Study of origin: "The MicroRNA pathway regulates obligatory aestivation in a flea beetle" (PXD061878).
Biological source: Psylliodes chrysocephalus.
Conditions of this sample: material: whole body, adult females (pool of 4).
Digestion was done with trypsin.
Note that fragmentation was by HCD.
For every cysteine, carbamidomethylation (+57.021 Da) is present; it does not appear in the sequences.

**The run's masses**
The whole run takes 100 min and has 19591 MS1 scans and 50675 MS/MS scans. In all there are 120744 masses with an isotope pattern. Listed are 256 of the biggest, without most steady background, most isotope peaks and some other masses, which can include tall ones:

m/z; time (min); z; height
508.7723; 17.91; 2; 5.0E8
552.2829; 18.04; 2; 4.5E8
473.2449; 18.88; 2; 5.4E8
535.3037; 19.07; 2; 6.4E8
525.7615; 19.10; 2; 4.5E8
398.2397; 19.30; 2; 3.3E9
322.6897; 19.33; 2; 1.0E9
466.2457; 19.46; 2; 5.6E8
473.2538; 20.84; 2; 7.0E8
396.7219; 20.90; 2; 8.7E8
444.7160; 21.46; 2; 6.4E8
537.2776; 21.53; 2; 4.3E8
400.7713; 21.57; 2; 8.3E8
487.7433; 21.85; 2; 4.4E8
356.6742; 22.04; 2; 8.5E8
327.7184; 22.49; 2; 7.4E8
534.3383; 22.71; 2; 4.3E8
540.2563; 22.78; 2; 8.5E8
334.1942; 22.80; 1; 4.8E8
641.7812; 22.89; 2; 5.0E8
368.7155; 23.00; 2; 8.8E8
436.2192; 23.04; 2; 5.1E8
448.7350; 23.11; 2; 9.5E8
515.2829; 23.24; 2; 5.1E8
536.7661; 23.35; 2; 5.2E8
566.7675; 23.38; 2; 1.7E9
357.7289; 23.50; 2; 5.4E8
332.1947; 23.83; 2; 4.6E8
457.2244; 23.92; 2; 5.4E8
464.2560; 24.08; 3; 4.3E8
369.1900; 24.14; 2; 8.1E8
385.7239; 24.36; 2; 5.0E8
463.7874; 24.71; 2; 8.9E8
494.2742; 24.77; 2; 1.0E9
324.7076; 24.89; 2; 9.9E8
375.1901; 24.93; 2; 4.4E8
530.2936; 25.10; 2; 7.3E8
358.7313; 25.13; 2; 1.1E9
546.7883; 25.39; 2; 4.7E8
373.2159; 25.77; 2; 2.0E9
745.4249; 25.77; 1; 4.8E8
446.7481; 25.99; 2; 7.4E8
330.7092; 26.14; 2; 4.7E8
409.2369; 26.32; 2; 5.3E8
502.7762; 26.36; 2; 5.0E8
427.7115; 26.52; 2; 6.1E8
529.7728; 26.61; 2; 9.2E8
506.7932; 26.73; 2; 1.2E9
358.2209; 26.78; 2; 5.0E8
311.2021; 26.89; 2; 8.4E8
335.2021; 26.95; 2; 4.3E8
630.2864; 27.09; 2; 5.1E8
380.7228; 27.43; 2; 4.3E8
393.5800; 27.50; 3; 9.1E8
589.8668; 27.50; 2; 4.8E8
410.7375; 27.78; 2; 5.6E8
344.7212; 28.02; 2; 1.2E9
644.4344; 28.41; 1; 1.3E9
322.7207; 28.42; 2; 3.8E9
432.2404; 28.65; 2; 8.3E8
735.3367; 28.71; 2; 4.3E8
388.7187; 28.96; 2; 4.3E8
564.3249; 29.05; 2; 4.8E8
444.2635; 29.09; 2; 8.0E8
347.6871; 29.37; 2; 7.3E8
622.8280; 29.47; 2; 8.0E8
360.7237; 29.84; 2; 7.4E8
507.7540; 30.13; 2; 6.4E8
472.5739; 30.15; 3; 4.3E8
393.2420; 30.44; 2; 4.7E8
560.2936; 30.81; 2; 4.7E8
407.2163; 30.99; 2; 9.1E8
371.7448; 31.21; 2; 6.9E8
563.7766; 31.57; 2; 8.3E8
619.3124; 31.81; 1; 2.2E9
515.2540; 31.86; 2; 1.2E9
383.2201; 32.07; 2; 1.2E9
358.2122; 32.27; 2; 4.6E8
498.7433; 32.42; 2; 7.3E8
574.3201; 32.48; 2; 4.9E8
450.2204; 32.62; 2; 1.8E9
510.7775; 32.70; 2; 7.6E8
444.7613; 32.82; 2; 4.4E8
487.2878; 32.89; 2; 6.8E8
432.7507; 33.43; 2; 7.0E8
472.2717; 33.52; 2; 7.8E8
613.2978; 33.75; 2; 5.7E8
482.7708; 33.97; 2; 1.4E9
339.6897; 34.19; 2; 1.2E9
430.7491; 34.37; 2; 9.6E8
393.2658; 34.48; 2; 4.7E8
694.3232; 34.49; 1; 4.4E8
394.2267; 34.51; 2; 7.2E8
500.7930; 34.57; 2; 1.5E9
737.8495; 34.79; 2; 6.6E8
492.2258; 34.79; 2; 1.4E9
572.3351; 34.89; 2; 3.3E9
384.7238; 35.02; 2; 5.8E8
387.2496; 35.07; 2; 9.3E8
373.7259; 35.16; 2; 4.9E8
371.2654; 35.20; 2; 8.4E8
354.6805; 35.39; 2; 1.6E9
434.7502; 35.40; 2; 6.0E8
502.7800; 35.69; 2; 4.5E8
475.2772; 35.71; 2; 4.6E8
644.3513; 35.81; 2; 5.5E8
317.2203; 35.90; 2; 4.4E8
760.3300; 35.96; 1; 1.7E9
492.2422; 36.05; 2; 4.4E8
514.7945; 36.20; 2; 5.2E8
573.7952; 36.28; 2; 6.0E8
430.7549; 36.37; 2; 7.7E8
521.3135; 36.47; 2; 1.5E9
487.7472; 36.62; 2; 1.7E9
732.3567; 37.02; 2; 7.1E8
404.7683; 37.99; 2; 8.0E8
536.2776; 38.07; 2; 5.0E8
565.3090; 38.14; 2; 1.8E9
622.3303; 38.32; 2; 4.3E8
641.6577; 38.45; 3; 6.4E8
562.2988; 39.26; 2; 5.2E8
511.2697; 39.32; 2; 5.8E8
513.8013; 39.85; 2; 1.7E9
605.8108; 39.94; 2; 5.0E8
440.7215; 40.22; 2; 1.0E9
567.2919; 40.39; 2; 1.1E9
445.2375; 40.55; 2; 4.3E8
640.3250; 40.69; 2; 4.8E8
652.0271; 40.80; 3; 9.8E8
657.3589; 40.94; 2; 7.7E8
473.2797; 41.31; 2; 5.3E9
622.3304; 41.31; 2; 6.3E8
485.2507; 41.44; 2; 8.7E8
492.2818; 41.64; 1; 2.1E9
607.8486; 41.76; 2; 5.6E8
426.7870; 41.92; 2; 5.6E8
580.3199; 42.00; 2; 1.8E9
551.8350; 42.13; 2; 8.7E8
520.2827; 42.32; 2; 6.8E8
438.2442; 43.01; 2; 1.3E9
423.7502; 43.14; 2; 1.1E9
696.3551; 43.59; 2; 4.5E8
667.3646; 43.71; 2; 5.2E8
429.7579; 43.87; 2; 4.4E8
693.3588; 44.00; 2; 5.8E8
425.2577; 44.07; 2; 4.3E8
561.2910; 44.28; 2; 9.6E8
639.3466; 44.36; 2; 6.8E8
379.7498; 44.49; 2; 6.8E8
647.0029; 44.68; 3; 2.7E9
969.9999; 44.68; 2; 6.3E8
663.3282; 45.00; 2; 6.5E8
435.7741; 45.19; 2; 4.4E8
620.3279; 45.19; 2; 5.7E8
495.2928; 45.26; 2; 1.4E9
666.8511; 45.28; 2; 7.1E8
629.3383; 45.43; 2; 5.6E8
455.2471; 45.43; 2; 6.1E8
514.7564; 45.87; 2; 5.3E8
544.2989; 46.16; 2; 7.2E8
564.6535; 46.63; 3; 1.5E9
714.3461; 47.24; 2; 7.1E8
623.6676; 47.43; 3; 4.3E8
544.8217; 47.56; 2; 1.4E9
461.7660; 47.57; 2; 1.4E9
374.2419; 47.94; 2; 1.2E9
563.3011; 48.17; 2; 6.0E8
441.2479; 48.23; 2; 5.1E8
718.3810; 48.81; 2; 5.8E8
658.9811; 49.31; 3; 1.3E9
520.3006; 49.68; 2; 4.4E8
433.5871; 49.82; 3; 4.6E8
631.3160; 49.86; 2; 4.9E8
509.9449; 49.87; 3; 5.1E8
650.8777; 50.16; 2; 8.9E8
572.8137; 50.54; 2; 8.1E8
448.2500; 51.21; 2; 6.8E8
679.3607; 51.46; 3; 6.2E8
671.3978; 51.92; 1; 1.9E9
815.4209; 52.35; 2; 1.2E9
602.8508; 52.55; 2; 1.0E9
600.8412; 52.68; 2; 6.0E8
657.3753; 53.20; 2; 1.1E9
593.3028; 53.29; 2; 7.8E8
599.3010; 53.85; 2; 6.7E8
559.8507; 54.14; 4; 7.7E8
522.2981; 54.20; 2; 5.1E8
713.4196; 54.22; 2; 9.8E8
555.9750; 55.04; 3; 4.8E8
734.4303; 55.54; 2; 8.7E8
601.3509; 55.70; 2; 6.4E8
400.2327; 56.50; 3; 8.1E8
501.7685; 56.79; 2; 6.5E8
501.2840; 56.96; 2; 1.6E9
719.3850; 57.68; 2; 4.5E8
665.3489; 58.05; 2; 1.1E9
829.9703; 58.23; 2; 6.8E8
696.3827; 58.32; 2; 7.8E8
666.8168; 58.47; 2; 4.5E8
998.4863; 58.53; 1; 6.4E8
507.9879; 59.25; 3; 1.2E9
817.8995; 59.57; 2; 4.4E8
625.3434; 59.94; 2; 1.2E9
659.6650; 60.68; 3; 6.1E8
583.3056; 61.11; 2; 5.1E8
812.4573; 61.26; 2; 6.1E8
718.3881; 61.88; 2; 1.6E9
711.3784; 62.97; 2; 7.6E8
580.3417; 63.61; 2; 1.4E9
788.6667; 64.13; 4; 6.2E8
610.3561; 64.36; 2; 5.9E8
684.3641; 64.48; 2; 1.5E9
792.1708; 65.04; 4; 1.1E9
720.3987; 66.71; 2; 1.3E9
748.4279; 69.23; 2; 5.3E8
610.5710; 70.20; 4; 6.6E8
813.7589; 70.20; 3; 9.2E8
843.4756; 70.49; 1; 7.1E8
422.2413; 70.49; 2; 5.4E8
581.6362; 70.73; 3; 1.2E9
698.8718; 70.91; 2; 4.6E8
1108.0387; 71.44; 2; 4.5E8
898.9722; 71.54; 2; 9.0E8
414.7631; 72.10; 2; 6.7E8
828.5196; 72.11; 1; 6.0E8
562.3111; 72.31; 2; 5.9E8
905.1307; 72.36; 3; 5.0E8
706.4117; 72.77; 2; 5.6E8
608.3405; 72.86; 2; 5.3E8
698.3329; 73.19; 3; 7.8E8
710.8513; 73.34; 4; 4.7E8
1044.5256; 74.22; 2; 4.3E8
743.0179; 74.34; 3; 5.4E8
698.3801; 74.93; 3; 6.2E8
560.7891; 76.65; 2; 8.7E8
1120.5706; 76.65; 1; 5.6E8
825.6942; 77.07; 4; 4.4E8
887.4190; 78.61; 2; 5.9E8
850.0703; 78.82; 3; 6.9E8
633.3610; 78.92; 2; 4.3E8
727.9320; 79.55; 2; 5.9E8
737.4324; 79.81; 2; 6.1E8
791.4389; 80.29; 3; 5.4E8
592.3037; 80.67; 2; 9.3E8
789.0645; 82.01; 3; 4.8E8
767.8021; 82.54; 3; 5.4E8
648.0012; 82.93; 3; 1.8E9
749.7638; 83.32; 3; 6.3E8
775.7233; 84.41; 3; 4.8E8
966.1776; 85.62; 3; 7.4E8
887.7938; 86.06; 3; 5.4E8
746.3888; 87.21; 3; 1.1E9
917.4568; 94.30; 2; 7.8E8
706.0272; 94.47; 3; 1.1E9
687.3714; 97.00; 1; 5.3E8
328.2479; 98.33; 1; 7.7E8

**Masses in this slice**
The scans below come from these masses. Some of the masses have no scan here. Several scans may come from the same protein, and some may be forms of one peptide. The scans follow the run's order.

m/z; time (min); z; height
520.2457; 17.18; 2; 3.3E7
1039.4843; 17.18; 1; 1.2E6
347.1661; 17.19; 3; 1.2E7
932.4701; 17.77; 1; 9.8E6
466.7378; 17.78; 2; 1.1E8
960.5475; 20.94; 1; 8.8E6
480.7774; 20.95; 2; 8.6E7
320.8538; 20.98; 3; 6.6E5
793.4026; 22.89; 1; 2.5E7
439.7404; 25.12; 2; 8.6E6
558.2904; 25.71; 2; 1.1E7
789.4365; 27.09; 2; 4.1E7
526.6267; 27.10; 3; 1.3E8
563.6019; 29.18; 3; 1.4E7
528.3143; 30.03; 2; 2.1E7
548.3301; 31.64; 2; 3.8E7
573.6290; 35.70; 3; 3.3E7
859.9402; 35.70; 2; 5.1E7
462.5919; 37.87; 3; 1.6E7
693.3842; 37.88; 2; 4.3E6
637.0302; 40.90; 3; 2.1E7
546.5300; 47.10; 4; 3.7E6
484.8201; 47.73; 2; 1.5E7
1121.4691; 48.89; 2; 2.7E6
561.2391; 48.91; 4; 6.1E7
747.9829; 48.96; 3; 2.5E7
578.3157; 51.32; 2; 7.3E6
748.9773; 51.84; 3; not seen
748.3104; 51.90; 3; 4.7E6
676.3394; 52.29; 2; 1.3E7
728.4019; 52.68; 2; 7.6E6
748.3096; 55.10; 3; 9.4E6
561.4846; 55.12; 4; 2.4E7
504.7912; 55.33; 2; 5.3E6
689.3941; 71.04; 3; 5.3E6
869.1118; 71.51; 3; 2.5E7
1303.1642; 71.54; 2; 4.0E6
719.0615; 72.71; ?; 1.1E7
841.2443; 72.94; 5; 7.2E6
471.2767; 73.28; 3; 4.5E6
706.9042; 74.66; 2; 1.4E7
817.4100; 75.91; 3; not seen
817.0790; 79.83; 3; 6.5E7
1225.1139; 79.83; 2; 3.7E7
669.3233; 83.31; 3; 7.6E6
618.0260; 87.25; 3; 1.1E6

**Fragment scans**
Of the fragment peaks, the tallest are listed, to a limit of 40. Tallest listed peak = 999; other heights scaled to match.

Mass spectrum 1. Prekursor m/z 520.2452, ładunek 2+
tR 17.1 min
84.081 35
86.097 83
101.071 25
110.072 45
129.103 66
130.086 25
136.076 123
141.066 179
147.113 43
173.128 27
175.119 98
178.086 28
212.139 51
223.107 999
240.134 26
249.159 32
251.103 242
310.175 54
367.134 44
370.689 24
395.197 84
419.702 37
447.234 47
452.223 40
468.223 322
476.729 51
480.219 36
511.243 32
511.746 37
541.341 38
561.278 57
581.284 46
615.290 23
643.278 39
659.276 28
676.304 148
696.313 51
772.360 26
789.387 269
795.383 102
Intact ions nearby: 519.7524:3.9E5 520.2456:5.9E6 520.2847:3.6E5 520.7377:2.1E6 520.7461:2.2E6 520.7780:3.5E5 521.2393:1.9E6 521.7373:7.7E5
Peptide: SYLDNHYK, 99%
Peak assignments:
84.081 → Imm-K-NH3
86.097 → Imm-L/I
110.072 → Imm-H
129.103 → y1-H2O
130.086 → y1-NH3
136.076 → Imm-Y
147.113 → y1
223.107 → a2
251.103 → b2
310.175 → y2
367.134 → internal DNH
395.197 → y6(2+)
447.234 → y3
476.729 → y7(2+)
480.219 → internal LDNH
511.243 → precursor-H2O(2+)
511.746 → precursor-H2O(2+) isotope
561.278 → y4
659.276 → y5-NH3
676.304 → y5
772.360 → y6-NH3
789.387 → y6

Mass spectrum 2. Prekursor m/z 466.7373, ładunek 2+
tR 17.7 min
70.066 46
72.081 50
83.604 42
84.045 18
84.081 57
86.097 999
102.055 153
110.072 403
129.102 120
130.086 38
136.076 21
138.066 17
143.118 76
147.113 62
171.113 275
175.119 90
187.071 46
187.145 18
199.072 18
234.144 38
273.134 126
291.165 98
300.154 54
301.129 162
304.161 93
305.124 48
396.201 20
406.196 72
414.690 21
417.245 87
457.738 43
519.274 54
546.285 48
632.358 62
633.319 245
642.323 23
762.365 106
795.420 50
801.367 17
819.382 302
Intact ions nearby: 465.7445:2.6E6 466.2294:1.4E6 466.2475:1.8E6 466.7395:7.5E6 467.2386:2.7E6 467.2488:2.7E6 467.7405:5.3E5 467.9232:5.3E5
Peptide: LGESEIER, 99%
Peak assignments:
84.045 → Imm-E-H2O
86.097 → Imm-L/I
102.055 → Imm-E
143.118 → a2
171.113 → b2
175.119 → y1
187.071 → internal GE
300.154 → b3
304.161 → y2
417.245 → y3
546.285 → y4
633.319 → y5
762.365 → y6
801.367 → y7-H2O
819.382 → y7

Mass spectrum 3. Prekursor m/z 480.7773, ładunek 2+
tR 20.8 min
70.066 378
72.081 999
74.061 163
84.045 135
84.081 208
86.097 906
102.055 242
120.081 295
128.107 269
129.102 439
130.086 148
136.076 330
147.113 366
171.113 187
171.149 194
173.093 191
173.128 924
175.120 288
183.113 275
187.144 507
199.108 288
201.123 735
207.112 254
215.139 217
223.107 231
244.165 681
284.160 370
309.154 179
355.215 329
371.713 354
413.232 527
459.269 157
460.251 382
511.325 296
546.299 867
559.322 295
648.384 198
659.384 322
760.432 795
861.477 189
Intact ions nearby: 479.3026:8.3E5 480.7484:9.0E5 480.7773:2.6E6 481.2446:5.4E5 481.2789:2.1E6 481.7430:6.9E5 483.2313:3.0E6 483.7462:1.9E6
Peptide: VTTLSNGLR, 99%
Peak assignments:
72.081 → Imm-V
74.061 → Imm-T
86.097 → Imm-L/I
171.113 → internal GL
173.128 → a2
175.120 → y1
183.113 → b2-H2O
187.144 → internal TL-CO
201.123 → b2
215.139 → internal TL
284.160 → b3-H2O
371.713 → y7-H2O(2+)
459.269 → y4
546.299 → y5
659.384 → y6
760.432 → y7
861.477 → y8

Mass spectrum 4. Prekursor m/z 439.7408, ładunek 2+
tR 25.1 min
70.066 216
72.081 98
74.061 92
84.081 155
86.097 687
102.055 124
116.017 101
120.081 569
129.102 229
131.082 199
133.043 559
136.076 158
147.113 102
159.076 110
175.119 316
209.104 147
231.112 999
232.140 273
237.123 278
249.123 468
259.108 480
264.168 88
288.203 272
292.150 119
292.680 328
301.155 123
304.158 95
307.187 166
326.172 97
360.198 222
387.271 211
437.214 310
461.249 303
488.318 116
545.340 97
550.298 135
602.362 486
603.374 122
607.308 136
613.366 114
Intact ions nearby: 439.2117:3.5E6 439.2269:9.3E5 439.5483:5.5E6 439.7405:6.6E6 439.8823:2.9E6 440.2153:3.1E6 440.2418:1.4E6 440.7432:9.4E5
Peptide: EFGGTVIR, 99%
Peak assignments:
72.081 → Imm-V
74.061 → Imm-T
86.097 → Imm-L/I
102.055 → a1
120.081 → Imm-F
131.082 → internal GT-CO
159.076 → internal GT
175.119 → y1
249.123 → a2
259.108 → b2-H2O
264.168 → y5-H2O(2+)
288.203 → y2
292.680 → y6-H2O(2+)
387.271 → y3
488.318 → y4
545.340 → y5
602.362 → y6

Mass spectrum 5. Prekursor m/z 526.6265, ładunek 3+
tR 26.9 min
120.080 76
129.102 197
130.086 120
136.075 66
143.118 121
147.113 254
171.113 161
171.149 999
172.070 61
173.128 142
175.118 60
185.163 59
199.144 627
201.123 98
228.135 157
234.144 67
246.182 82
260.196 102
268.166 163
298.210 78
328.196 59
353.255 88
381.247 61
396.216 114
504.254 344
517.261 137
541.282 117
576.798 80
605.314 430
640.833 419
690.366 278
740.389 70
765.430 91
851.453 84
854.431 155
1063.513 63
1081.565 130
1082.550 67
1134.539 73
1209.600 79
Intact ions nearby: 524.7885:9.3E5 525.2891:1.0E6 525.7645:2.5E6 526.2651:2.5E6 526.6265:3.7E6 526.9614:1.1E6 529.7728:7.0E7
Peptide: VVVAGAGGINHDELVK, 99%
Peak assignments:
129.102 → y1-H2O
130.086 → y1-NH3
143.118 → internal VA-CO
147.113 → y1
171.113 → internal VA
171.149 → a2
199.144 → b2
228.135 → internal IN
246.182 → y2
298.210 → b3
504.254 → y9-NH3(2+)
541.282 → y10(2+)
576.798 → y11(2+)
605.314 → y12(2+)
640.833 → y13(2+)
690.366 → y14(2+)
740.389 → y6
854.431 → y7
1081.565 → y10
1209.600 → y12

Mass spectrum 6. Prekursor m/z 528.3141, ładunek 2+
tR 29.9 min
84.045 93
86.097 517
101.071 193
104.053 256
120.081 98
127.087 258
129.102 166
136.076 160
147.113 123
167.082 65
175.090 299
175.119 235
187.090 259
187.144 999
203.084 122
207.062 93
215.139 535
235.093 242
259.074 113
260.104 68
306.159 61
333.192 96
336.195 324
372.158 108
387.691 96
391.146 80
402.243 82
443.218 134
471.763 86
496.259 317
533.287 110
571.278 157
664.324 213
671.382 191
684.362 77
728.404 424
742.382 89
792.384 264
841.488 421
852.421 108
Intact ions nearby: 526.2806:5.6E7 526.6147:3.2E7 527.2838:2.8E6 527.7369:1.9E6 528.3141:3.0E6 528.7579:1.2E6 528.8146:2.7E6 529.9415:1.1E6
Peptide: TILGPTANIR, 99%
Peak assignments:
86.097 → Imm-L/I
175.119 → y1
187.144 → a2
215.139 → b2
336.195 → y6(2+)
402.243 → y3
671.382 → y6
728.404 → y7
841.488 → y8

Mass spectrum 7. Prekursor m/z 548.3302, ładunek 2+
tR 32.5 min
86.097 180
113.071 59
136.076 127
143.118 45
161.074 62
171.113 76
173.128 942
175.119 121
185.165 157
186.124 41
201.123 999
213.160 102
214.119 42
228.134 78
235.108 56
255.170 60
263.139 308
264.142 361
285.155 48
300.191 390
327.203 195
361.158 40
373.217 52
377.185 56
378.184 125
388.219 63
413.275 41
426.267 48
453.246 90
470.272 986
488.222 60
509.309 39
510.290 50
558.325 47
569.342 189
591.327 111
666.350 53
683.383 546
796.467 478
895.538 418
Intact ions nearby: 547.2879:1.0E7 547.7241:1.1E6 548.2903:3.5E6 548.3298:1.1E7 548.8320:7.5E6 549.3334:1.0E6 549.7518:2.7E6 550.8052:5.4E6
Peptide: TVVLNVPPTR, 99%
Peak assignments:
86.097 → Imm-L/I
173.128 → a2
175.119 → y1
185.165 → internal VL-CO
186.124 → internal NV-CO
201.123 → b2
213.160 → internal VL
214.119 → internal NV
228.134 → internal LN
300.191 → b3
327.203 → internal VLN
373.217 → y3
413.275 → b4
426.267 → internal VVLN
453.246 → y4-NH3
470.272 → y4
509.309 → b5-H2O
510.290 → b5-NH3
569.342 → y5
666.350 → y6-NH3
683.383 → y6
796.467 → y7
895.538 → y8

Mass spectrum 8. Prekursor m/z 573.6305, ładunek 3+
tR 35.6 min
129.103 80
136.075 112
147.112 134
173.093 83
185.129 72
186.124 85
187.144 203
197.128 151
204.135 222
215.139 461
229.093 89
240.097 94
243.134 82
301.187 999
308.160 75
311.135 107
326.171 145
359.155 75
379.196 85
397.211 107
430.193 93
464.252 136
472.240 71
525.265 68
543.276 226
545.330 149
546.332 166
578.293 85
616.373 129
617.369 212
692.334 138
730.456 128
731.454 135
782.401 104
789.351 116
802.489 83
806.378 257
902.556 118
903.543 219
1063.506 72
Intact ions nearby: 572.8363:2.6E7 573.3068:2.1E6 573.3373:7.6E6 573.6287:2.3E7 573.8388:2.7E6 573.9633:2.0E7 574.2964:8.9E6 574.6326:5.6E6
Peptide: LTEQALGSLNNNYPGK, 99%
Peak assignments:
129.103 → y1-H2O
136.075 → Imm-Y
147.112 → y1
185.129 → internal AL
186.124 → y2-H2O
187.144 → a2
197.128 → b2-H2O
204.135 → y2
215.139 → b2
229.093 → internal NN
301.187 → y3
326.171 → b3-H2O
359.155 → internal TEQ
430.193 → internal TEQA
464.252 → y4
472.240 → b4
525.265 → b5-H2O
543.276 → b5
578.293 → y5
692.334 → y6
782.401 → b8-H2O
789.351 → y7-NH3
806.378 → y7
1063.506 → y10

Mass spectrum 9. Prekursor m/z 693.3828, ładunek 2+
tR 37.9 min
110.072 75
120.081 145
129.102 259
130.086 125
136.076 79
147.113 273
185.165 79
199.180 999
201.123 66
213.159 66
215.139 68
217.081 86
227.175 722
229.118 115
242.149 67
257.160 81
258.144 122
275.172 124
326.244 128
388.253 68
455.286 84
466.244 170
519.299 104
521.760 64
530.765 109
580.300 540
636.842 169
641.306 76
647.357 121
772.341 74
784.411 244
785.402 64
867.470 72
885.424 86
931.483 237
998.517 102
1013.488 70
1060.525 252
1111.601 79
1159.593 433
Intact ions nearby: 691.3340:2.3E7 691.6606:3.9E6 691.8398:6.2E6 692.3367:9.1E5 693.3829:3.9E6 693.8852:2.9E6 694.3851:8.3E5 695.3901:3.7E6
Peptide: IIVEFHQMLQK, 99%
Peak assignments:
110.072 → Imm-H
120.081 → Imm-F
129.102 → y1-H2O
130.086 → y1-NH3
147.113 → y1
185.165 → internal IV-CO
199.180 → a2
201.123 → internal VE-CO
213.159 → internal IV
227.175 → b2
229.118 → internal VE
242.149 → internal LQ
257.160 → y2-H2O
258.144 → y2-NH3
275.172 → y2
326.244 → b3
388.253 → y3
455.286 → b4
466.244 → y7(2+)
519.299 → y4
521.760 → y8-H2O(2+)
530.765 → y8(2+)
580.300 → y9(2+)
636.842 → y10(2+)
647.357 → y5
784.411 → y6
867.470 → b7
931.483 → y7
998.517 → b8
1060.525 → y8
1111.601 → b9
1159.593 → y9

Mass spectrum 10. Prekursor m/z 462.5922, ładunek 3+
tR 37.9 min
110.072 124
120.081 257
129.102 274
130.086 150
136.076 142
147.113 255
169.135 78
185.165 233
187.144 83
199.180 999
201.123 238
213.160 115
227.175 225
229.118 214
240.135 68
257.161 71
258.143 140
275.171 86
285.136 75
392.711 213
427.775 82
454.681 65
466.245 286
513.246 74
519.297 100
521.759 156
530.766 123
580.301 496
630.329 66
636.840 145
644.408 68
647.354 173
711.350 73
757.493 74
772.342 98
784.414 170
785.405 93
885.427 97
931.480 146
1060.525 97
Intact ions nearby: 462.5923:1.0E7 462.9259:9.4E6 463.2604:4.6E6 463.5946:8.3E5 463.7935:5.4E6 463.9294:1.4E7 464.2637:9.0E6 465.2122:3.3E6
The same neutral mass as scan 9, at another charge and at about the same time. The peaks in common include that scan's y5, y6, y7, y7(2+), y8, y8(2+), y9(2+) and y10(2+).
Peptide: IIVEFHQMLQK, 99%
Peak assignments:
110.072 → Imm-H
120.081 → Imm-F
129.102 → y1-H2O
130.086 → y1-NH3
147.113 → y1
185.165 → internal IV-CO
199.180 → a2
201.123 → internal VE-CO
213.160 → internal IV
227.175 → b2
229.118 → internal VE
257.161 → y2-H2O
258.143 → y2-NH3
275.171 → y2
285.136 → internal FH
392.711 → y6(2+)
466.245 → y7(2+)
513.246 → internal VEFH
519.297 → y4
521.759 → y8-H2O(2+)
530.766 → y8(2+)
580.301 → y9(2+)
630.329 → y5-NH3
636.840 → y10(2+)
647.354 → y5
784.414 → y6
931.480 → y7
1060.525 → y8

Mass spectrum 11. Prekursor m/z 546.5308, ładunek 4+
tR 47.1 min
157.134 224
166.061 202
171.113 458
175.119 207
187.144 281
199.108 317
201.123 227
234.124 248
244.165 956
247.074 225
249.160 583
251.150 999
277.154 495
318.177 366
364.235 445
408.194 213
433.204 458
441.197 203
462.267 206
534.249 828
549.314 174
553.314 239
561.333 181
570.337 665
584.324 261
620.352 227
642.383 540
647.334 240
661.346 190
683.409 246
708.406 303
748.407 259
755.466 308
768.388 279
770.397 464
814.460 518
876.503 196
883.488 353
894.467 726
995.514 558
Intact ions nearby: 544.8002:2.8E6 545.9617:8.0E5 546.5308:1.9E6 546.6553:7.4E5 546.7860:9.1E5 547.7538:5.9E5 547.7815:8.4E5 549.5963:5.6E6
Peptide: LHLYGVQFHPEVDLTDNGK picked at isotope +1, 90%
Peak assignments:
251.150 → b2
318.177 → y3
364.235 → b3
433.204 → y4
441.197 → internal PEVD
534.249 → y5
584.324 → b5
647.334 → y6
661.346 → b11(2+)
768.388 → b13(2+)

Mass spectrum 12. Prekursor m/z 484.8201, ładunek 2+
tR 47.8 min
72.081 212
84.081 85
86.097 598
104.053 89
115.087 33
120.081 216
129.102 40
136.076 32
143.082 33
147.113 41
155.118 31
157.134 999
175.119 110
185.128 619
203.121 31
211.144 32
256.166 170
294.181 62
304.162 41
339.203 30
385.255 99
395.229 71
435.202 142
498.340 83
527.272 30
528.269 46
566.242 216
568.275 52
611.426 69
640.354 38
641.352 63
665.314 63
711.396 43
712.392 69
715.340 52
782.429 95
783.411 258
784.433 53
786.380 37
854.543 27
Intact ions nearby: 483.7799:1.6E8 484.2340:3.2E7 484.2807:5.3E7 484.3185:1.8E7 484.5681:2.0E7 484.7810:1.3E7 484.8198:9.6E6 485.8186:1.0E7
Peptide: LAATLLPIR picked at isotope +1, 99%
Peak assignments:
86.097 → Imm-L/I
115.087 → internal AA-CO
143.082 → internal AA
157.134 → a2
175.119 → y1
185.128 → b2
211.144 → internal LP
256.166 → b3
339.203 → b4-H2O
385.255 → y3
498.340 → y4
611.426 → y5
854.543 → y8

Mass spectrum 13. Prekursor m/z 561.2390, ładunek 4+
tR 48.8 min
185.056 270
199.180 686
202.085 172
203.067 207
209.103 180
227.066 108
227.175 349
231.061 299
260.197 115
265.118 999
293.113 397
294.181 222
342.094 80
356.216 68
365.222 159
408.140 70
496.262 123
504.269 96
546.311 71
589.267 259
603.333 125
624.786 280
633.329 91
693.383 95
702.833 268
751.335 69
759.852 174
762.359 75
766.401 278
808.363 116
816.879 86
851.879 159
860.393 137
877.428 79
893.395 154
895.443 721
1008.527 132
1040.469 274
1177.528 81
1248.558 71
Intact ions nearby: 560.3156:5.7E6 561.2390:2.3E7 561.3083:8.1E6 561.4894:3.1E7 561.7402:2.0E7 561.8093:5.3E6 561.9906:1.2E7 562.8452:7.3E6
Peptide: YEDDSNNGVAHFMEHMAFK, 99%
Peak assignments:
185.056 → internal DS-H2O
203.067 → internal DS
209.103 → internal AH
231.061 → internal DD
265.118 → a2
293.113 → b2
294.181 → y2
365.222 → y3
408.140 → b3
496.262 → y4
589.267 → y9(2+)
624.786 → y10(2+)
702.833 → y12(2+)
751.335 → y13-NH3(2+)
759.852 → y13(2+)
762.359 → y6
808.363 → y14-NH3(2+)
816.879 → y14(2+)
851.879 → y15-NH3(2+)
860.393 → y15(2+)
893.395 → y7
1040.469 → y8
1177.528 → y9
1248.558 → y10

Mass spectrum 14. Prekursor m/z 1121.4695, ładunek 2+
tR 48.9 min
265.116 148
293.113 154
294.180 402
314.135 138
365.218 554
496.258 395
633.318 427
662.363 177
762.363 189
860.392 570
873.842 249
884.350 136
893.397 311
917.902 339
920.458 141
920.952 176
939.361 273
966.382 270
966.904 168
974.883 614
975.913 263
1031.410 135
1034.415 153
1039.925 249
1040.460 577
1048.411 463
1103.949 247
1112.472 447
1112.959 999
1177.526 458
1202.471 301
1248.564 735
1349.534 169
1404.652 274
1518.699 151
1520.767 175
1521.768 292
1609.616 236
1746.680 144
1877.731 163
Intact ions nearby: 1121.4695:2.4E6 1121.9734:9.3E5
The same neutral mass as scan 13, in a different charge state and at about the same time. Shared peaks include that scan's y3, y4, y6, y7, y8, y9, y10 and y15(2+).
Peptide: YEDDSNNGVAHFMEHMAFK, 99%
Peak assignments:
265.116 → a2
293.113 → b2
294.180 → y2
365.218 → y3
496.258 → y4
633.318 → y5
762.363 → y6
860.392 → y15(2+)
873.842 → b15(2+)
893.397 → y7
917.902 → y16(2+)
939.361 → b16(2+)
966.904 → y17-NH3(2+)
974.883 → b17(2+)
1031.410 → y18-NH3(2+)
1039.925 → y18(2+)
1040.460 → y8
1048.411 → b18(2+)
1112.472 → precursor-H2O(2+)
1112.959 → precursor-NH3(2+)
1177.526 → y9
1202.471 → b11
1248.564 → y10
1349.534 → b12
1404.652 → y12
1518.699 → y13
1609.616 → b14
1746.680 → b15
1877.731 → b16

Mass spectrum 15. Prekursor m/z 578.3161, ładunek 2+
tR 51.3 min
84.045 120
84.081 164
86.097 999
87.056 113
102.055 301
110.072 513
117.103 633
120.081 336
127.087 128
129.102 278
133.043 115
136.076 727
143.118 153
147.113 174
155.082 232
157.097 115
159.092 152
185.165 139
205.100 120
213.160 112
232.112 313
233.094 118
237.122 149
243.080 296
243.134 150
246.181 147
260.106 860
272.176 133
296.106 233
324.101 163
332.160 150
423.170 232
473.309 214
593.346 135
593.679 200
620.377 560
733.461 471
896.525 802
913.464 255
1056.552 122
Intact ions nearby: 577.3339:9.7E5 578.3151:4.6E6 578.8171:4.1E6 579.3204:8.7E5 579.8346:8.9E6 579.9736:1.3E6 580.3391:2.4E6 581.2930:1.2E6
Peptide: VCYIFGGIVK, 99%
Peak assignments:
84.081 → Imm-K-NH3
86.097 → Imm-L/I
120.081 → Imm-F
129.102 → y1-H2O
133.043 → Imm-C(cam)
136.076 → Imm-Y
147.113 → y1
185.165 → internal IV-CO
213.160 → internal IV
232.112 → a2
246.181 → y2
260.106 → b2
296.106 → internal CY-CO
324.101 → internal CY
423.170 → b3
473.309 → y5
620.377 → y6
733.461 → y7
896.525 → y8
1056.552 → y9

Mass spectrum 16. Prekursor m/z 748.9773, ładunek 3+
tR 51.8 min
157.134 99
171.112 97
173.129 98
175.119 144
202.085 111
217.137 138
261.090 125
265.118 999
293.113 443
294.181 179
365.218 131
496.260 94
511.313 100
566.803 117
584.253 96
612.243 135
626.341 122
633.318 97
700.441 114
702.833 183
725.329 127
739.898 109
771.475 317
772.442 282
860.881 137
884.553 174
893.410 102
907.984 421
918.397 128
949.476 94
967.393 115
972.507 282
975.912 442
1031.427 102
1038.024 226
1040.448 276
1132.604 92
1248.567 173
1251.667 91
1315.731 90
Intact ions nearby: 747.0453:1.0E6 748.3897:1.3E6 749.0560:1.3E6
Peptide: YEDDSNN[Deamidated]GVAHFMEHMAFK picked at isotope +2, 80%; alternatively YEDDSN[Deamidated]NGVAHFMEHMAFK picked at isotope +2, 10%
Peak assignments for the leading candidate:
171.112 → internal VA
261.090 → internal ME
265.118 → a2
293.113 → b2
294.181 → y2
365.218 → y3
496.260 → y4
633.318 → y5
702.833 → y12(2+)
860.881 → y15(2+)
893.410 → y7
918.397 → y16(2+)
967.393 → y17-NH3(2+)
975.912 → y17(2+)
1031.427 → y18-H2O(2+)
1248.567 → y10

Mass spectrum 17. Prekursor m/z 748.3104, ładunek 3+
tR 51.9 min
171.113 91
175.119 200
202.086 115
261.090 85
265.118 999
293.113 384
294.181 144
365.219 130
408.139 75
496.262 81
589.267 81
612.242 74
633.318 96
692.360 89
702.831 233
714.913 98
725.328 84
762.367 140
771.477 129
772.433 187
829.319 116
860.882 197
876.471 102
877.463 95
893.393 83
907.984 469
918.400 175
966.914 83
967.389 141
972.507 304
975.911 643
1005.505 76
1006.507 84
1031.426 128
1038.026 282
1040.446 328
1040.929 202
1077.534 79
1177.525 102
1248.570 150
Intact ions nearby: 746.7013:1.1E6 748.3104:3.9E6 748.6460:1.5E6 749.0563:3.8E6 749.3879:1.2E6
Compared with scan 13, the neutral mass is about 0.98 Da heavier. Recurring here: that scan's y3, y4, y6, y7, y9, y9(2+), y10 and y12(2+). Moved by the same mass, divided by the ion's charge: scan 13's y15(2+) to 860.882.
Peptide: YEDDSNN[Deamidated]GVAHFMEHMAFK, 85%; alternatively YEDDSN[Deamidated]NGVAHFMEHMAFK, 10%
Peak assignments for the leading candidate:
171.113 → internal VA
261.090 → internal ME
265.118 → a2
293.113 → b2
294.181 → y2
365.219 → y3
408.139 → b3
496.262 → y4
589.267 → y9(2+)
633.318 → y5
702.831 → y12(2+)
762.367 → y6
860.882 → y15(2+)
893.393 → y7
918.400 → y16(2+)
966.914 → y17-H2O(2+)
967.389 → y17-NH3(2+)
975.911 → y17(2+)
1031.426 → y18-H2O(2+)
1177.525 → y9
1248.570 → y10

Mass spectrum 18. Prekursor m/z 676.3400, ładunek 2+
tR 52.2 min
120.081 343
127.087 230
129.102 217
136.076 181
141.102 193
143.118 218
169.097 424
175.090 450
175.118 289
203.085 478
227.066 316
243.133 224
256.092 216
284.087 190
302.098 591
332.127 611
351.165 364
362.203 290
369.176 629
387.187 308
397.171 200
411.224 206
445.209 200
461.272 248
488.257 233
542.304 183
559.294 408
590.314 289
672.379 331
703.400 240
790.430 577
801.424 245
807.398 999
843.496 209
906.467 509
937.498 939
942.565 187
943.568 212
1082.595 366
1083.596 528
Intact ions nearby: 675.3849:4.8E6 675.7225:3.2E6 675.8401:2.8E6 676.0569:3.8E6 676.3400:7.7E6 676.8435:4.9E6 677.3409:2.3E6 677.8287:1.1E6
Peptide: EDGIFSIEVNTK, 99%
Peak assignments:
120.081 → Imm-F
129.102 → y1-H2O
227.066 → b2-H2O
284.087 → b3-H2O
302.098 → b3
362.203 → y3
397.171 → b4-H2O
461.272 → y4
590.314 → y5
703.400 → y6
790.430 → y7
937.498 → y8
Likely interfering peptide: KISSVQSIVPALELANAQR [z=3] - y1 175.118, y4 488.257, y5 559.294, y6 672.379, y7 801.424, b8 843.496, b9 942.565, y10 1082.595

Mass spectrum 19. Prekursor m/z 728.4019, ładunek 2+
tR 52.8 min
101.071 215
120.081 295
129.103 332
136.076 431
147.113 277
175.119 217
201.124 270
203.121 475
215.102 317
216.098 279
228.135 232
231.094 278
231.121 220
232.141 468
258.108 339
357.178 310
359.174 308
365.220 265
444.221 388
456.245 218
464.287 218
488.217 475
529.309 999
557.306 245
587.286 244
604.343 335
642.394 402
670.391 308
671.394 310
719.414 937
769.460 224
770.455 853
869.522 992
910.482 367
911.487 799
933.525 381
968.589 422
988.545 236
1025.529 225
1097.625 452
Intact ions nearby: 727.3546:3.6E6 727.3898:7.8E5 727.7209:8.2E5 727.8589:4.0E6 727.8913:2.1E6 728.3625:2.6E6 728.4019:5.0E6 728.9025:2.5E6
Peptide: MVQEVVQLPGISR, 99%
Peak assignments:
101.071 → Imm-Q
175.119 → y1
203.121 → a2
228.135 → internal VQ
258.108 → internal QE
357.178 → internal VQE
359.174 → b3
456.245 → internal VQEV
488.217 → b4
529.309 → y5
587.286 → b5
604.343 → y11-H2O(2+)
642.394 → y6
770.455 → y7
869.522 → y8
968.589 → y9
1097.625 → y10
Likely interfering peptide: VTGTYYVLLPDGR [z=2] - b2 201.124, y2 232.141, y4 444.221, y5 557.306, y6 670.391, y7 769.460

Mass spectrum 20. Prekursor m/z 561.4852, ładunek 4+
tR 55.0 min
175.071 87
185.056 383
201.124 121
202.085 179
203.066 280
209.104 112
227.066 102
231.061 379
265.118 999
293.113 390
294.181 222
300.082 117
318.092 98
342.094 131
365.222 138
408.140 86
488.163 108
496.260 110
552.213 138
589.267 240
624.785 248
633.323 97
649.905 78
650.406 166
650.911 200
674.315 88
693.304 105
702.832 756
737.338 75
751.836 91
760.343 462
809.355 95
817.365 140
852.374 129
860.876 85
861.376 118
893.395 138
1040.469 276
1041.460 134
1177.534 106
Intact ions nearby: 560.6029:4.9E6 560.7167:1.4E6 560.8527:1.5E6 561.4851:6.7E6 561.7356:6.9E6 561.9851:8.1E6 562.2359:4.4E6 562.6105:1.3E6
The same neutral mass as scan 17, in a different charge state, but 3 min later. Shared peaks include that scan's y3, y4, y5, y7, y9, y9(2+), y12(2+) and y15(2+).
Peptide: YEDDSNN[Deamidated]GVAHFMEHMAFK, 98%
Peak assignments:
175.071 → internal DS-CO
185.056 → internal DS-H2O
203.066 → internal DS
209.104 → internal AH
231.061 → internal DD
265.118 → a2
293.113 → b2
294.181 → y2
300.082 → internal DDS-H2O
318.092 → internal DDS
365.222 → y3
408.140 → b3
496.260 → y4
589.267 → y9(2+)
624.785 → y10(2+)
633.323 → y5
674.315 → y11(2+)
702.832 → y12(2+)
751.836 → y13-NH3(2+)
760.343 → y13(2+)
817.365 → y14(2+)
852.374 → y15-NH3(2+)
860.876 → y15(2+)
861.376 → y15(2+) isotope
893.395 → y7
1040.469 → y8
1177.534 → y9

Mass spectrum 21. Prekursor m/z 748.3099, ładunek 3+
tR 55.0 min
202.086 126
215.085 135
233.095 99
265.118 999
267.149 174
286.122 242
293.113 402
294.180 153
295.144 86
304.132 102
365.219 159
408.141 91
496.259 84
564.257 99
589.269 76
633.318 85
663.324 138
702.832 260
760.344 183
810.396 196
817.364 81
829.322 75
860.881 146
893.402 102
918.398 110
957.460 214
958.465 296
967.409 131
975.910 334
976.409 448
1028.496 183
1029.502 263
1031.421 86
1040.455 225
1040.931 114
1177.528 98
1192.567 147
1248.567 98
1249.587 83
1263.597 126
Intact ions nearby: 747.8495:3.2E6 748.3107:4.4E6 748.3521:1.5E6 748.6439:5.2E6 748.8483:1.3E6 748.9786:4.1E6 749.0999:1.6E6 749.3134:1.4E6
Same precursor as scan 17, but 3 min later. The peaks in common include that scan's y7, y9, y9(2+), y10, y12(2+), y15(2+), y16(2+) and y17(2+).
Peptide: YEDDSNN[Deamidated]GVAHFMEHMAFK, 95%
Peak assignments:
265.118 → a2
293.113 → b2
294.180 → y2
365.219 → y3
408.141 → b3
496.259 → y4
589.269 → y9(2+)
633.318 → y5
702.832 → y12(2+)
760.344 → y13(2+)
817.364 → y14(2+)
860.881 → y15(2+)
893.402 → y7
918.398 → y16(2+)
975.910 → y17(2+)
976.409 → y17(2+) isotope
1031.421 → y18-H2O(2+)
1177.528 → y9
1248.567 → y10

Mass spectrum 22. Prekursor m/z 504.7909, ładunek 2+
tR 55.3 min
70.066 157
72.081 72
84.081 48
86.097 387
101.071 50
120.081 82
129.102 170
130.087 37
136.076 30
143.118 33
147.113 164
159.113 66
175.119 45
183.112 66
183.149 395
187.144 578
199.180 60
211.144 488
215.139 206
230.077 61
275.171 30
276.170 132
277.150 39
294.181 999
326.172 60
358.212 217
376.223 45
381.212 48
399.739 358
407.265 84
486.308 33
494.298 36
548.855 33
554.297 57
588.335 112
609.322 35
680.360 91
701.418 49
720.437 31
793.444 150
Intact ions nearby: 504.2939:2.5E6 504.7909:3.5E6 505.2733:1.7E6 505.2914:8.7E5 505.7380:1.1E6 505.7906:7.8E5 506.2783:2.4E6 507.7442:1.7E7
Peptide: TLLADLSFK picked at isotope +1, 90%; alternatively [Gln->pyro-Glu]-QVPIDVVQK, 5%
Peak assignments for the leading candidate:
84.081 → Imm-K-NH3
86.097 → Imm-L/I
120.081 → Imm-F
129.102 → y1-H2O
130.087 → y1-NH3
147.113 → y1
187.144 → a2
215.139 → b2
276.170 → y2-H2O
294.181 → y2
381.212 → y3
494.298 → y4
609.322 → y5
680.360 → y6
793.444 → y7

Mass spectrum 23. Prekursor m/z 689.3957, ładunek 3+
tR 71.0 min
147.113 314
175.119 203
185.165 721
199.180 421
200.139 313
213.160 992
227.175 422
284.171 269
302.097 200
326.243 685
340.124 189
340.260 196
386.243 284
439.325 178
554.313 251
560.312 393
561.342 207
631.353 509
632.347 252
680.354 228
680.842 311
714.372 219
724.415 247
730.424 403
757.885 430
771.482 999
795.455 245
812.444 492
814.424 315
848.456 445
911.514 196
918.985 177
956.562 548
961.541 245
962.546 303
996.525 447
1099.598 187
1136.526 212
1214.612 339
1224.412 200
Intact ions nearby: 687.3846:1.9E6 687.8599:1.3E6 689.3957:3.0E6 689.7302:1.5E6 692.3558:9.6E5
Peptide: VLLLLSGGVDSTVCAALLHK, 99%
Peak assignments:
147.113 → y1
185.165 → a2
213.160 → b2
284.171 → y2
326.243 → b3
340.260 → internal LLL
439.325 → b4
714.372 → y14(2+)
757.885 → y15(2+)
812.444 → y7
814.424 → y16(2+)
911.514 → y8
1099.598 → y10
1214.612 → y11

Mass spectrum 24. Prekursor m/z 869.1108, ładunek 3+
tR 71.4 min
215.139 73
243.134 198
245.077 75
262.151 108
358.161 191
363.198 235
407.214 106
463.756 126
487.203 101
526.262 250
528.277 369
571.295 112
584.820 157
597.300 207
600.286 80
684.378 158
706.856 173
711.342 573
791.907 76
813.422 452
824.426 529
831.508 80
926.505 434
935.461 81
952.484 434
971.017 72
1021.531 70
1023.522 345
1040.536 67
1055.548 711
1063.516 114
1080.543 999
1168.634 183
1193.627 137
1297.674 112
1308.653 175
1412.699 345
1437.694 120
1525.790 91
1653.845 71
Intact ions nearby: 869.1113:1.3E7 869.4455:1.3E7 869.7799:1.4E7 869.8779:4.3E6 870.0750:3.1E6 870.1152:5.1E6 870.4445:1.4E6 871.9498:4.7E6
Peptide: RTQGQLEIEIEDLGAQLNAYTSR, 99%
Peak assignments:
215.139 → internal LE-CO
243.134 → internal LE
245.077 → internal ED
262.151 → y2
358.161 → internal IED
363.198 → y3
407.214 → b7(2+)
463.756 → b8(2+)
487.203 → internal EIED
526.262 → y4
528.277 → b9(2+)
571.295 → b5
584.820 → b10(2+)
597.300 → y5
684.378 → b6
706.856 → b12(2+)
711.342 → y6
791.907 → b14(2+)
813.422 → b7
824.426 → y7
926.505 → b8
935.461 → y8-NH3
952.484 → y8
1023.522 → y9
1040.536 → b19(2+)
1055.548 → b9
1063.516 → y10-NH3
1080.543 → y10
1168.634 → b10
1193.627 → y11
1297.674 → b11
1308.653 → y12
1412.699 → b12
1437.694 → y13
1525.790 → b13
1653.845 → b15

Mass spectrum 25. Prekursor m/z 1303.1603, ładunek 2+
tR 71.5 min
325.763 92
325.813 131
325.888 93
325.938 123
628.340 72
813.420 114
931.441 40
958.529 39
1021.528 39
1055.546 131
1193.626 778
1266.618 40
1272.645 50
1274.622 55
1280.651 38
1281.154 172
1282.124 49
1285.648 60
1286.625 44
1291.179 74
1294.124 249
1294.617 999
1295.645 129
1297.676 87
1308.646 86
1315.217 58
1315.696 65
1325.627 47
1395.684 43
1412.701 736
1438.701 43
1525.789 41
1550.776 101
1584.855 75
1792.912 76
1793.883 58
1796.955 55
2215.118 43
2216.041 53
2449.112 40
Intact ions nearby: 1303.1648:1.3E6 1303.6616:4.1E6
Same neutral mass as scan 24, in a different charge state and at about the same time. The peaks in common include that scan's b7, b9, b11, b12, b13, y11 and y12.
Peptide: RTQGQLEIEIEDLGAQLNAYTSR, 60%
Peak assignments:
813.420 → b7
1055.546 → b9
1193.626 → y11
1280.651 → b11-NH3
1297.676 → b11
1308.646 → y12
1395.684 → b12-NH3
1412.701 → b12
1525.789 → b13
1550.776 → y14
1792.912 → y16

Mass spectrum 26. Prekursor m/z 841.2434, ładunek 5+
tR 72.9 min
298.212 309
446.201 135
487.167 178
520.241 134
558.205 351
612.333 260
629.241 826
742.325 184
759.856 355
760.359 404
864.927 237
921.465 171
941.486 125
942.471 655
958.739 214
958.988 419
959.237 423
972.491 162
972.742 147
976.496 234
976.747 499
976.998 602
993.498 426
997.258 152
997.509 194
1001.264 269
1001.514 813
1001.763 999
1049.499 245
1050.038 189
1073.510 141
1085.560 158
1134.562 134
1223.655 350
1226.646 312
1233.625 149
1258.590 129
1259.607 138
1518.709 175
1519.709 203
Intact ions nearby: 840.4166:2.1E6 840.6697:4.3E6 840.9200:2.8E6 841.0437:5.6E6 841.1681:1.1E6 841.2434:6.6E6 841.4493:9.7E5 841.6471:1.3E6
Peptide: VVVAGAGGINHDELVKLTEQALGSLNNNYPGKVPEIAPCR picked at isotope +2, 50%; alternatively VVVAGAGGIN[Deamidated]HDELVKLTEQALGSLNNNYPGKVPEIAPCR picked at isotope +1, 5%
Peak assignments for the leading candidate:
298.212 → b3
612.333 → y11(2+)
864.927 → y15(2+)
921.465 → y16(2+)
941.486 → y8
993.498 → y18(2+)
1050.038 → y19(2+)
1085.560 → y20(2+)
1223.655 → y11

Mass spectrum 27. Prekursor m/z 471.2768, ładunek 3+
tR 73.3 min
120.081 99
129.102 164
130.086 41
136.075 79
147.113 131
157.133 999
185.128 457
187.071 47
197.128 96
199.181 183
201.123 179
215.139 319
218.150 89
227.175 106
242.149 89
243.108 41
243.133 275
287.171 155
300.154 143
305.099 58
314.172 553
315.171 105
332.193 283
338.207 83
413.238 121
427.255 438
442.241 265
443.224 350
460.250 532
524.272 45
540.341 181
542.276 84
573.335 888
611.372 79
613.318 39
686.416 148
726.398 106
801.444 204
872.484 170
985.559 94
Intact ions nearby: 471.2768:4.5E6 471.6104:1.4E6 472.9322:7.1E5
Peptide: AIEILADIIQNAK, 99%
Peak assignments:
129.102 → y1-H2O
130.086 → y1-NH3
147.113 → y1
157.133 → a2
185.128 → b2
187.071 → internal AD
199.181 → internal IL-CO
201.123 → y2-NH3
215.139 → internal IE-CO
218.150 → y2
227.175 → internal IL
242.149 → internal IQ
243.108 → internal QN
243.133 → internal IE
287.171 → y5(2+)
300.154 → internal LAD
314.172 → b3
332.193 → y3
413.238 → internal ILAD
427.255 → b4
442.241 → y4-H2O
443.224 → y4-NH3
460.250 → y4
540.341 → b5
573.335 → y5
611.372 → b6
686.416 → y6
726.398 → b7
801.444 → y7
872.484 → y8
985.559 → y9

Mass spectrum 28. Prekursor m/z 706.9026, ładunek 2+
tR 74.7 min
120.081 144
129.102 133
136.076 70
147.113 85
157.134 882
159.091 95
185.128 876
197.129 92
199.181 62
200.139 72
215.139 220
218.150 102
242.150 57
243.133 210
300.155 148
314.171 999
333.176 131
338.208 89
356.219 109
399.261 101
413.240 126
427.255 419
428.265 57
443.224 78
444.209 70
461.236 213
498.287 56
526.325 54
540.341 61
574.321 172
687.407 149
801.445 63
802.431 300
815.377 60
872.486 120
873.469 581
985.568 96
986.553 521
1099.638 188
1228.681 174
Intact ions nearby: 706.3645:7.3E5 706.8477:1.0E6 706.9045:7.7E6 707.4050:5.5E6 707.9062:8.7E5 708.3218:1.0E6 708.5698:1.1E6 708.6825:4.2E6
Against scan 27, the neutral mass is about 0.98 Da heavier. Recurring here: scan 27's b2, b3, b4, b5, y1 and y2. Shifted by that mass: that scan's y3 to 333.176, y4 to 461.236, y5 to 574.321, y6 to 687.407, y7 to 802.431.
Peptide: AIEILADIIQN[Deamidated]AK, 99%
Peak assignments:
129.102 → y1-H2O
147.113 → y1
157.134 → a2
185.128 → b2
200.139 → y2-H2O
215.139 → internal IE-CO
218.150 → y2
242.150 → internal IQ
243.133 → internal IE
300.155 → internal LAD
314.171 → b3
333.176 → y3
338.208 → internal IEI-H2O
356.219 → internal IEI
399.261 → a4
413.240 → internal ILAD
427.255 → b4
443.224 → y4-H2O
444.209 → y4-NH3
461.236 → y4
540.341 → b5
574.321 → y5
687.407 → y6
802.431 → y7
873.469 → y8
986.553 → y9
1099.638 → y10
1228.681 → y11

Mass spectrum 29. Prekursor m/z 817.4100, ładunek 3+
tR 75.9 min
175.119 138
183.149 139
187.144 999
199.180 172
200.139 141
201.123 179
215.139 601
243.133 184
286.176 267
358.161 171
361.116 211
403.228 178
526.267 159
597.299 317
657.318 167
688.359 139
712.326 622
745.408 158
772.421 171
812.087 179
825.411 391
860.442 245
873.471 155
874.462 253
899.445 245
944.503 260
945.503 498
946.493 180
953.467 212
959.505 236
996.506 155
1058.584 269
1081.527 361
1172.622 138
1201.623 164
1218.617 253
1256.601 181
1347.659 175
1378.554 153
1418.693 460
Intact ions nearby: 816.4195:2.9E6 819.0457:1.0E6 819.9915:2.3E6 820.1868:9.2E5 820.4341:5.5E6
Peptide: TQGQLEIEIEDLGAQLN[Deamidated]AYTSR, 90%
Peak assignments:
175.119 → y1
358.161 → internal IED
526.267 → y4
597.299 → y5
657.318 → b6
712.326 → y6
825.411 → y7
899.445 → b8
953.467 → y8
1081.527 → y10
1256.601 → b11

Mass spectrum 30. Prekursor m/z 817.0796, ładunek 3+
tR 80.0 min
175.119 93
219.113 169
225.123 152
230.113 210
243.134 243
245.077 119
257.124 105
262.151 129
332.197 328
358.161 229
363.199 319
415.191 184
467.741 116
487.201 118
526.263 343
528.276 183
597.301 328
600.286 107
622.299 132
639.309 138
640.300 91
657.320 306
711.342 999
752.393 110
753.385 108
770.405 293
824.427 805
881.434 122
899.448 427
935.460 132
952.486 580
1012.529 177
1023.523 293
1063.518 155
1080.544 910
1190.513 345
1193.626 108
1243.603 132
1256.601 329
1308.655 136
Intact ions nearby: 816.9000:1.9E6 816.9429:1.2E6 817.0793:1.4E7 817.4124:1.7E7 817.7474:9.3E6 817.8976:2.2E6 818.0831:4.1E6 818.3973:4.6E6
Relative to scan 29, this peptide measures about 0.99 Da lighter. Recurring here: that scan's b6, b8, b11, y1, y4 and y5. Shifted by that mass: scan 29's y6 to 711.342, y7 to 824.427, y8 to 952.486, y10 to 1080.544.
Peptide: TQGQLEIEIEDLGAQLNAYTSR, 99%
Peak assignments:
175.119 → y1
225.123 → internal LE-H2O
230.113 → b2
243.134 → internal LE
245.077 → internal ED
257.124 → internal GAQ
262.151 → y2
358.161 → internal IED
363.199 → y3
415.191 → b4
467.741 → y8-H2O(2+)
487.201 → internal EIED
526.263 → y4
528.276 → b5
597.301 → y5
639.309 → b6-H2O
640.300 → b6-NH3
657.320 → b6
711.342 → y6
752.393 → b7-H2O
753.385 → b7-NH3
770.405 → b7
824.427 → y7
881.434 → b8-H2O
899.448 → b8
935.460 → y8-NH3
952.486 → y8
1012.529 → b9
1023.523 → y9
1063.518 → y10-NH3
1080.544 → y10
1193.626 → y11
1256.601 → b11
1308.655 → y12

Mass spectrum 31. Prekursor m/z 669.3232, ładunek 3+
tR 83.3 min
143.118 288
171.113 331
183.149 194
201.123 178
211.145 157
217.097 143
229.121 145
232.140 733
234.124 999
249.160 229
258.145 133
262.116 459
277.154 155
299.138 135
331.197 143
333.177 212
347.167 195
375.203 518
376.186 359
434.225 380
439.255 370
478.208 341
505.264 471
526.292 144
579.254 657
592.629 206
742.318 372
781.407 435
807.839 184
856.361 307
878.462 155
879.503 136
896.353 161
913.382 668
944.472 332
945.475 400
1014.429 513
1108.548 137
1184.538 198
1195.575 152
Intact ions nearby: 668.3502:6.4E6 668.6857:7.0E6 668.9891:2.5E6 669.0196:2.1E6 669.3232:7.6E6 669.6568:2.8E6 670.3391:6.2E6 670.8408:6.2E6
Peptide: NFLFDIAGLTGNYTMDGR picked at isotope +1, 99%
Peak assignments:
143.118 → internal GL-CO
171.113 → internal GL
232.140 → y2
234.124 → a2
262.116 → b2
347.167 → y3
375.203 → b3
376.186 → internal LFD
478.208 → y4
579.254 → y5
742.318 → y6
856.361 → y7
896.353 → y8-NH3
913.382 → y8
1014.429 → y9
1184.538 → y11

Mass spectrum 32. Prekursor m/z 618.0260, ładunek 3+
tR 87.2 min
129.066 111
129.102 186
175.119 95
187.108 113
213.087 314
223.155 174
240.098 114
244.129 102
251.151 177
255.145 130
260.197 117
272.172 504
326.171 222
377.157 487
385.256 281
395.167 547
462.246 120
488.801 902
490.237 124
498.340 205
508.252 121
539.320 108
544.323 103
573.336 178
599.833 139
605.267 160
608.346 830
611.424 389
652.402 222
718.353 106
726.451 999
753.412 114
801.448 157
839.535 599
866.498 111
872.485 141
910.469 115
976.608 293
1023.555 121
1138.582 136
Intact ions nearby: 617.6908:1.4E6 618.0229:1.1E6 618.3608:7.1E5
Peptide: DVPKAIEILADIIQNAK picked at isotope +1, 90%
Peak assignments:
129.102 → y1-H2O
187.108 → a2
573.336 → y5
753.412 → b7
801.448 → y7
866.498 → b8
872.485 → y8

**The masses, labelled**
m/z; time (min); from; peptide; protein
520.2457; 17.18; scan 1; SYLDNHYK; Mitochondrial-processing peptidase subunit beta (A0A9P0CSJ0)
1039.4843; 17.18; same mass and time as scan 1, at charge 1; SYLDNHYK; Mitochondrial-processing peptidase subunit beta (A0A9P0CSJ0)
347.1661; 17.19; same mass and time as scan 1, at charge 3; SYLDNHYK; Mitochondrial-processing peptidase subunit beta (A0A9P0CSJ0)
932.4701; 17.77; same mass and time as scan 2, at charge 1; LGESEIER; Mitochondrial-processing peptidase subunit beta (A0A9P0CSJ0)
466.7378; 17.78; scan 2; LGESEIER; Mitochondrial-processing peptidase subunit beta (A0A9P0CSJ0)
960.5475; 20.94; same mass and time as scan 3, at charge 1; VTTLSNGLR; Mitochondrial-processing peptidase subunit beta (A0A9P0CSJ0)
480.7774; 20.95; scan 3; VTTLSNGLR; Mitochondrial-processing peptidase subunit beta (A0A9P0CSJ0)
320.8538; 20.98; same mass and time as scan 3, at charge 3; VTTLSNGLR; Mitochondrial-processing peptidase subunit beta (A0A9P0CSJ0)
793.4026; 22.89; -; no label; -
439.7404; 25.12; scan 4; EFGGTVIR; GMP synthase (glutamine-hydrolyzing) (A0A9P0D1R1)
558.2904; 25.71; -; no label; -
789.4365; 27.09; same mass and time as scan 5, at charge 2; VVVAGAGGINHDELVK; Mitochondrial-processing peptidase subunit beta (A0A9P0CSJ0)
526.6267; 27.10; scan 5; VVVAGAGGINHDELVK; Mitochondrial-processing peptidase subunit beta (A0A9P0CSJ0)
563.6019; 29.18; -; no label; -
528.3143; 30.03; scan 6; TILGPTANIR; Mitochondrial-processing peptidase subunit beta (A0A9P0CSJ0)
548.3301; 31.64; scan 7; TVVLNVPPTR; Mitochondrial-processing peptidase subunit beta (A0A9P0CSJ0)
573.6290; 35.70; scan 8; LTEQALGSLNNNYPGK; Mitochondrial-processing peptidase subunit beta (A0A9P0CSJ0)
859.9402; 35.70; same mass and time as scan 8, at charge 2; LTEQALGSLNNNYPGK; Mitochondrial-processing peptidase subunit beta (A0A9P0CSJ0)
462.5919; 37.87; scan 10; IIVEFHQMLQK; GMP synthase (glutamine-hydrolyzing) (A0A9P0D1R1)
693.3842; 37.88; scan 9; IIVEFHQMLQK; GMP synthase (glutamine-hydrolyzing) (A0A9P0D1R1)
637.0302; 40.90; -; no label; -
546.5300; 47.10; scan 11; LHLYGVQFHPEVDLTDNGK picked at isotope +1; GMP synthase (glutamine-hydrolyzing) (A0A9P0D1R1)
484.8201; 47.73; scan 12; LAATLLPIR picked at isotope +1; GMP synthase (glutamine-hydrolyzing) (A0A9P0D1R1)
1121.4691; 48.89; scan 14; YEDDSNNGVAHFMEHMAFK; Mitochondrial-processing peptidase subunit beta (A0A9P0CSJ0)
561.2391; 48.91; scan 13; YEDDSNNGVAHFMEHMAFK; Mitochondrial-processing peptidase subunit beta (A0A9P0CSJ0)
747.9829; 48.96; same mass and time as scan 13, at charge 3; YEDDSNNGVAHFMEHMAFK; Mitochondrial-processing peptidase subunit beta (A0A9P0CSJ0)
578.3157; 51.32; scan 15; VCYIFGGIVK; GMP synthase (glutamine-hydrolyzing) (A0A9P0D1R1)
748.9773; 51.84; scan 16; YEDDSNN[Deamidated]GVAHFMEHMAFK picked at isotope +2 (uncertain); Mitochondrial-processing peptidase subunit beta (A0A9P0CSJ0)
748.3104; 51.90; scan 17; YEDDSNN[Deamidated]GVAHFMEHMAFK (site uncertain); Mitochondrial-processing peptidase subunit beta (A0A9P0CSJ0)
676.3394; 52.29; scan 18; EDGIFSIEVNTK; GMP synthase (glutamine-hydrolyzing) (A0A9P0D1R1)
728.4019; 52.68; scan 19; MVQEVVQLPGISR; GMP synthase (glutamine-hydrolyzing) (A0A9P0D1R1)
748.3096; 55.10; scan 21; YEDDSNN[Deamidated]GVAHFMEHMAFK; Mitochondrial-processing peptidase subunit beta (A0A9P0CSJ0)
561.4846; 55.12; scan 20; YEDDSNN[Deamidated]GVAHFMEHMAFK; Mitochondrial-processing peptidase subunit beta (A0A9P0CSJ0)
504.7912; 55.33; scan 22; TLLADLSFK picked at isotope +1; -
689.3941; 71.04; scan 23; VLLLLSGGVDSTVCAALLHK; GMP synthase (glutamine-hydrolyzing) (A0A9P0D1R1)
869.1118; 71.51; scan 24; RTQGQLEIEIEDLGAQLNAYTSR; Mitochondrial-processing peptidase subunit beta (A0A9P0CSJ0)
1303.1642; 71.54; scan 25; RTQGQLEIEIEDLGAQLNAYTSR (uncertain); Mitochondrial-processing peptidase subunit beta (A0A9P0CSJ0), if the peptide is right
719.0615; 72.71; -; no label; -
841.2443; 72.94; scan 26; VVVAGAGGINHDELVKLTEQALGSLNNNYPGKVPEIAPCR picked at isotope +2 (uncertain); Mitochondrial-processing peptidase subunit beta (A0A9P0CSJ0), if the peptide is right
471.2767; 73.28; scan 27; AIEILADIIQNAK; Mitochondrial-processing peptidase subunit beta (A0A9P0CSJ0)
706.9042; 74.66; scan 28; AIEILADIIQN[Deamidated]AK; Mitochondrial-processing peptidase subunit beta (A0A9P0CSJ0)
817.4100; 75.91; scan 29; TQGQLEIEIEDLGAQLN[Deamidated]AYTSR; Mitochondrial-processing peptidase subunit beta (A0A9P0CSJ0)
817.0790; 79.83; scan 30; TQGQLEIEIEDLGAQLNAYTSR; Mitochondrial-processing peptidase subunit beta (A0A9P0CSJ0)
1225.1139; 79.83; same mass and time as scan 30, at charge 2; TQGQLEIEIEDLGAQLNAYTSR; Mitochondrial-processing peptidase subunit beta (A0A9P0CSJ0)
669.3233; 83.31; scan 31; NFLFDIAGLTGNYTMDGR picked at isotope +1; GMP synthase (glutamine-hydrolyzing) (A0A9P0D1R1)
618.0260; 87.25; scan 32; DVPKAIEILADIIQNAK picked at isotope +1; Mitochondrial-processing peptidase subunit beta (A0A9P0CSJ0)

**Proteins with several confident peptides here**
- Scans 1, 2, 3, 5, 6, 7, 8, 13, 14, 16, 17, 20, 21, 24, 27, 28, 29, 30 and 32: 12 peptides of Mitochondrial-processing peptidase subunit beta (PSYICH_LOCUS8300, A0A9P0CSJ0). These scans cover residues 39-57, 80-98, 103-125, 138-162, 199-208, 217-224 and 228-259 of its 430 residues. Scans 25 and 26 may belong here too.
- Scans 4, 9, 10, 11, 12, 15, 18, 19, 23 and 31: 9 peptides of GMP synthase (glutamine-hydrolyzing) (PSYICH_LOCUS12116, A0A9P0D1R1). These scans cover residues 107-114, 119-130, 176-194, 199-216, 233-252, 461-471, 500-508, 553-562 and 658-670 of its 686 residues.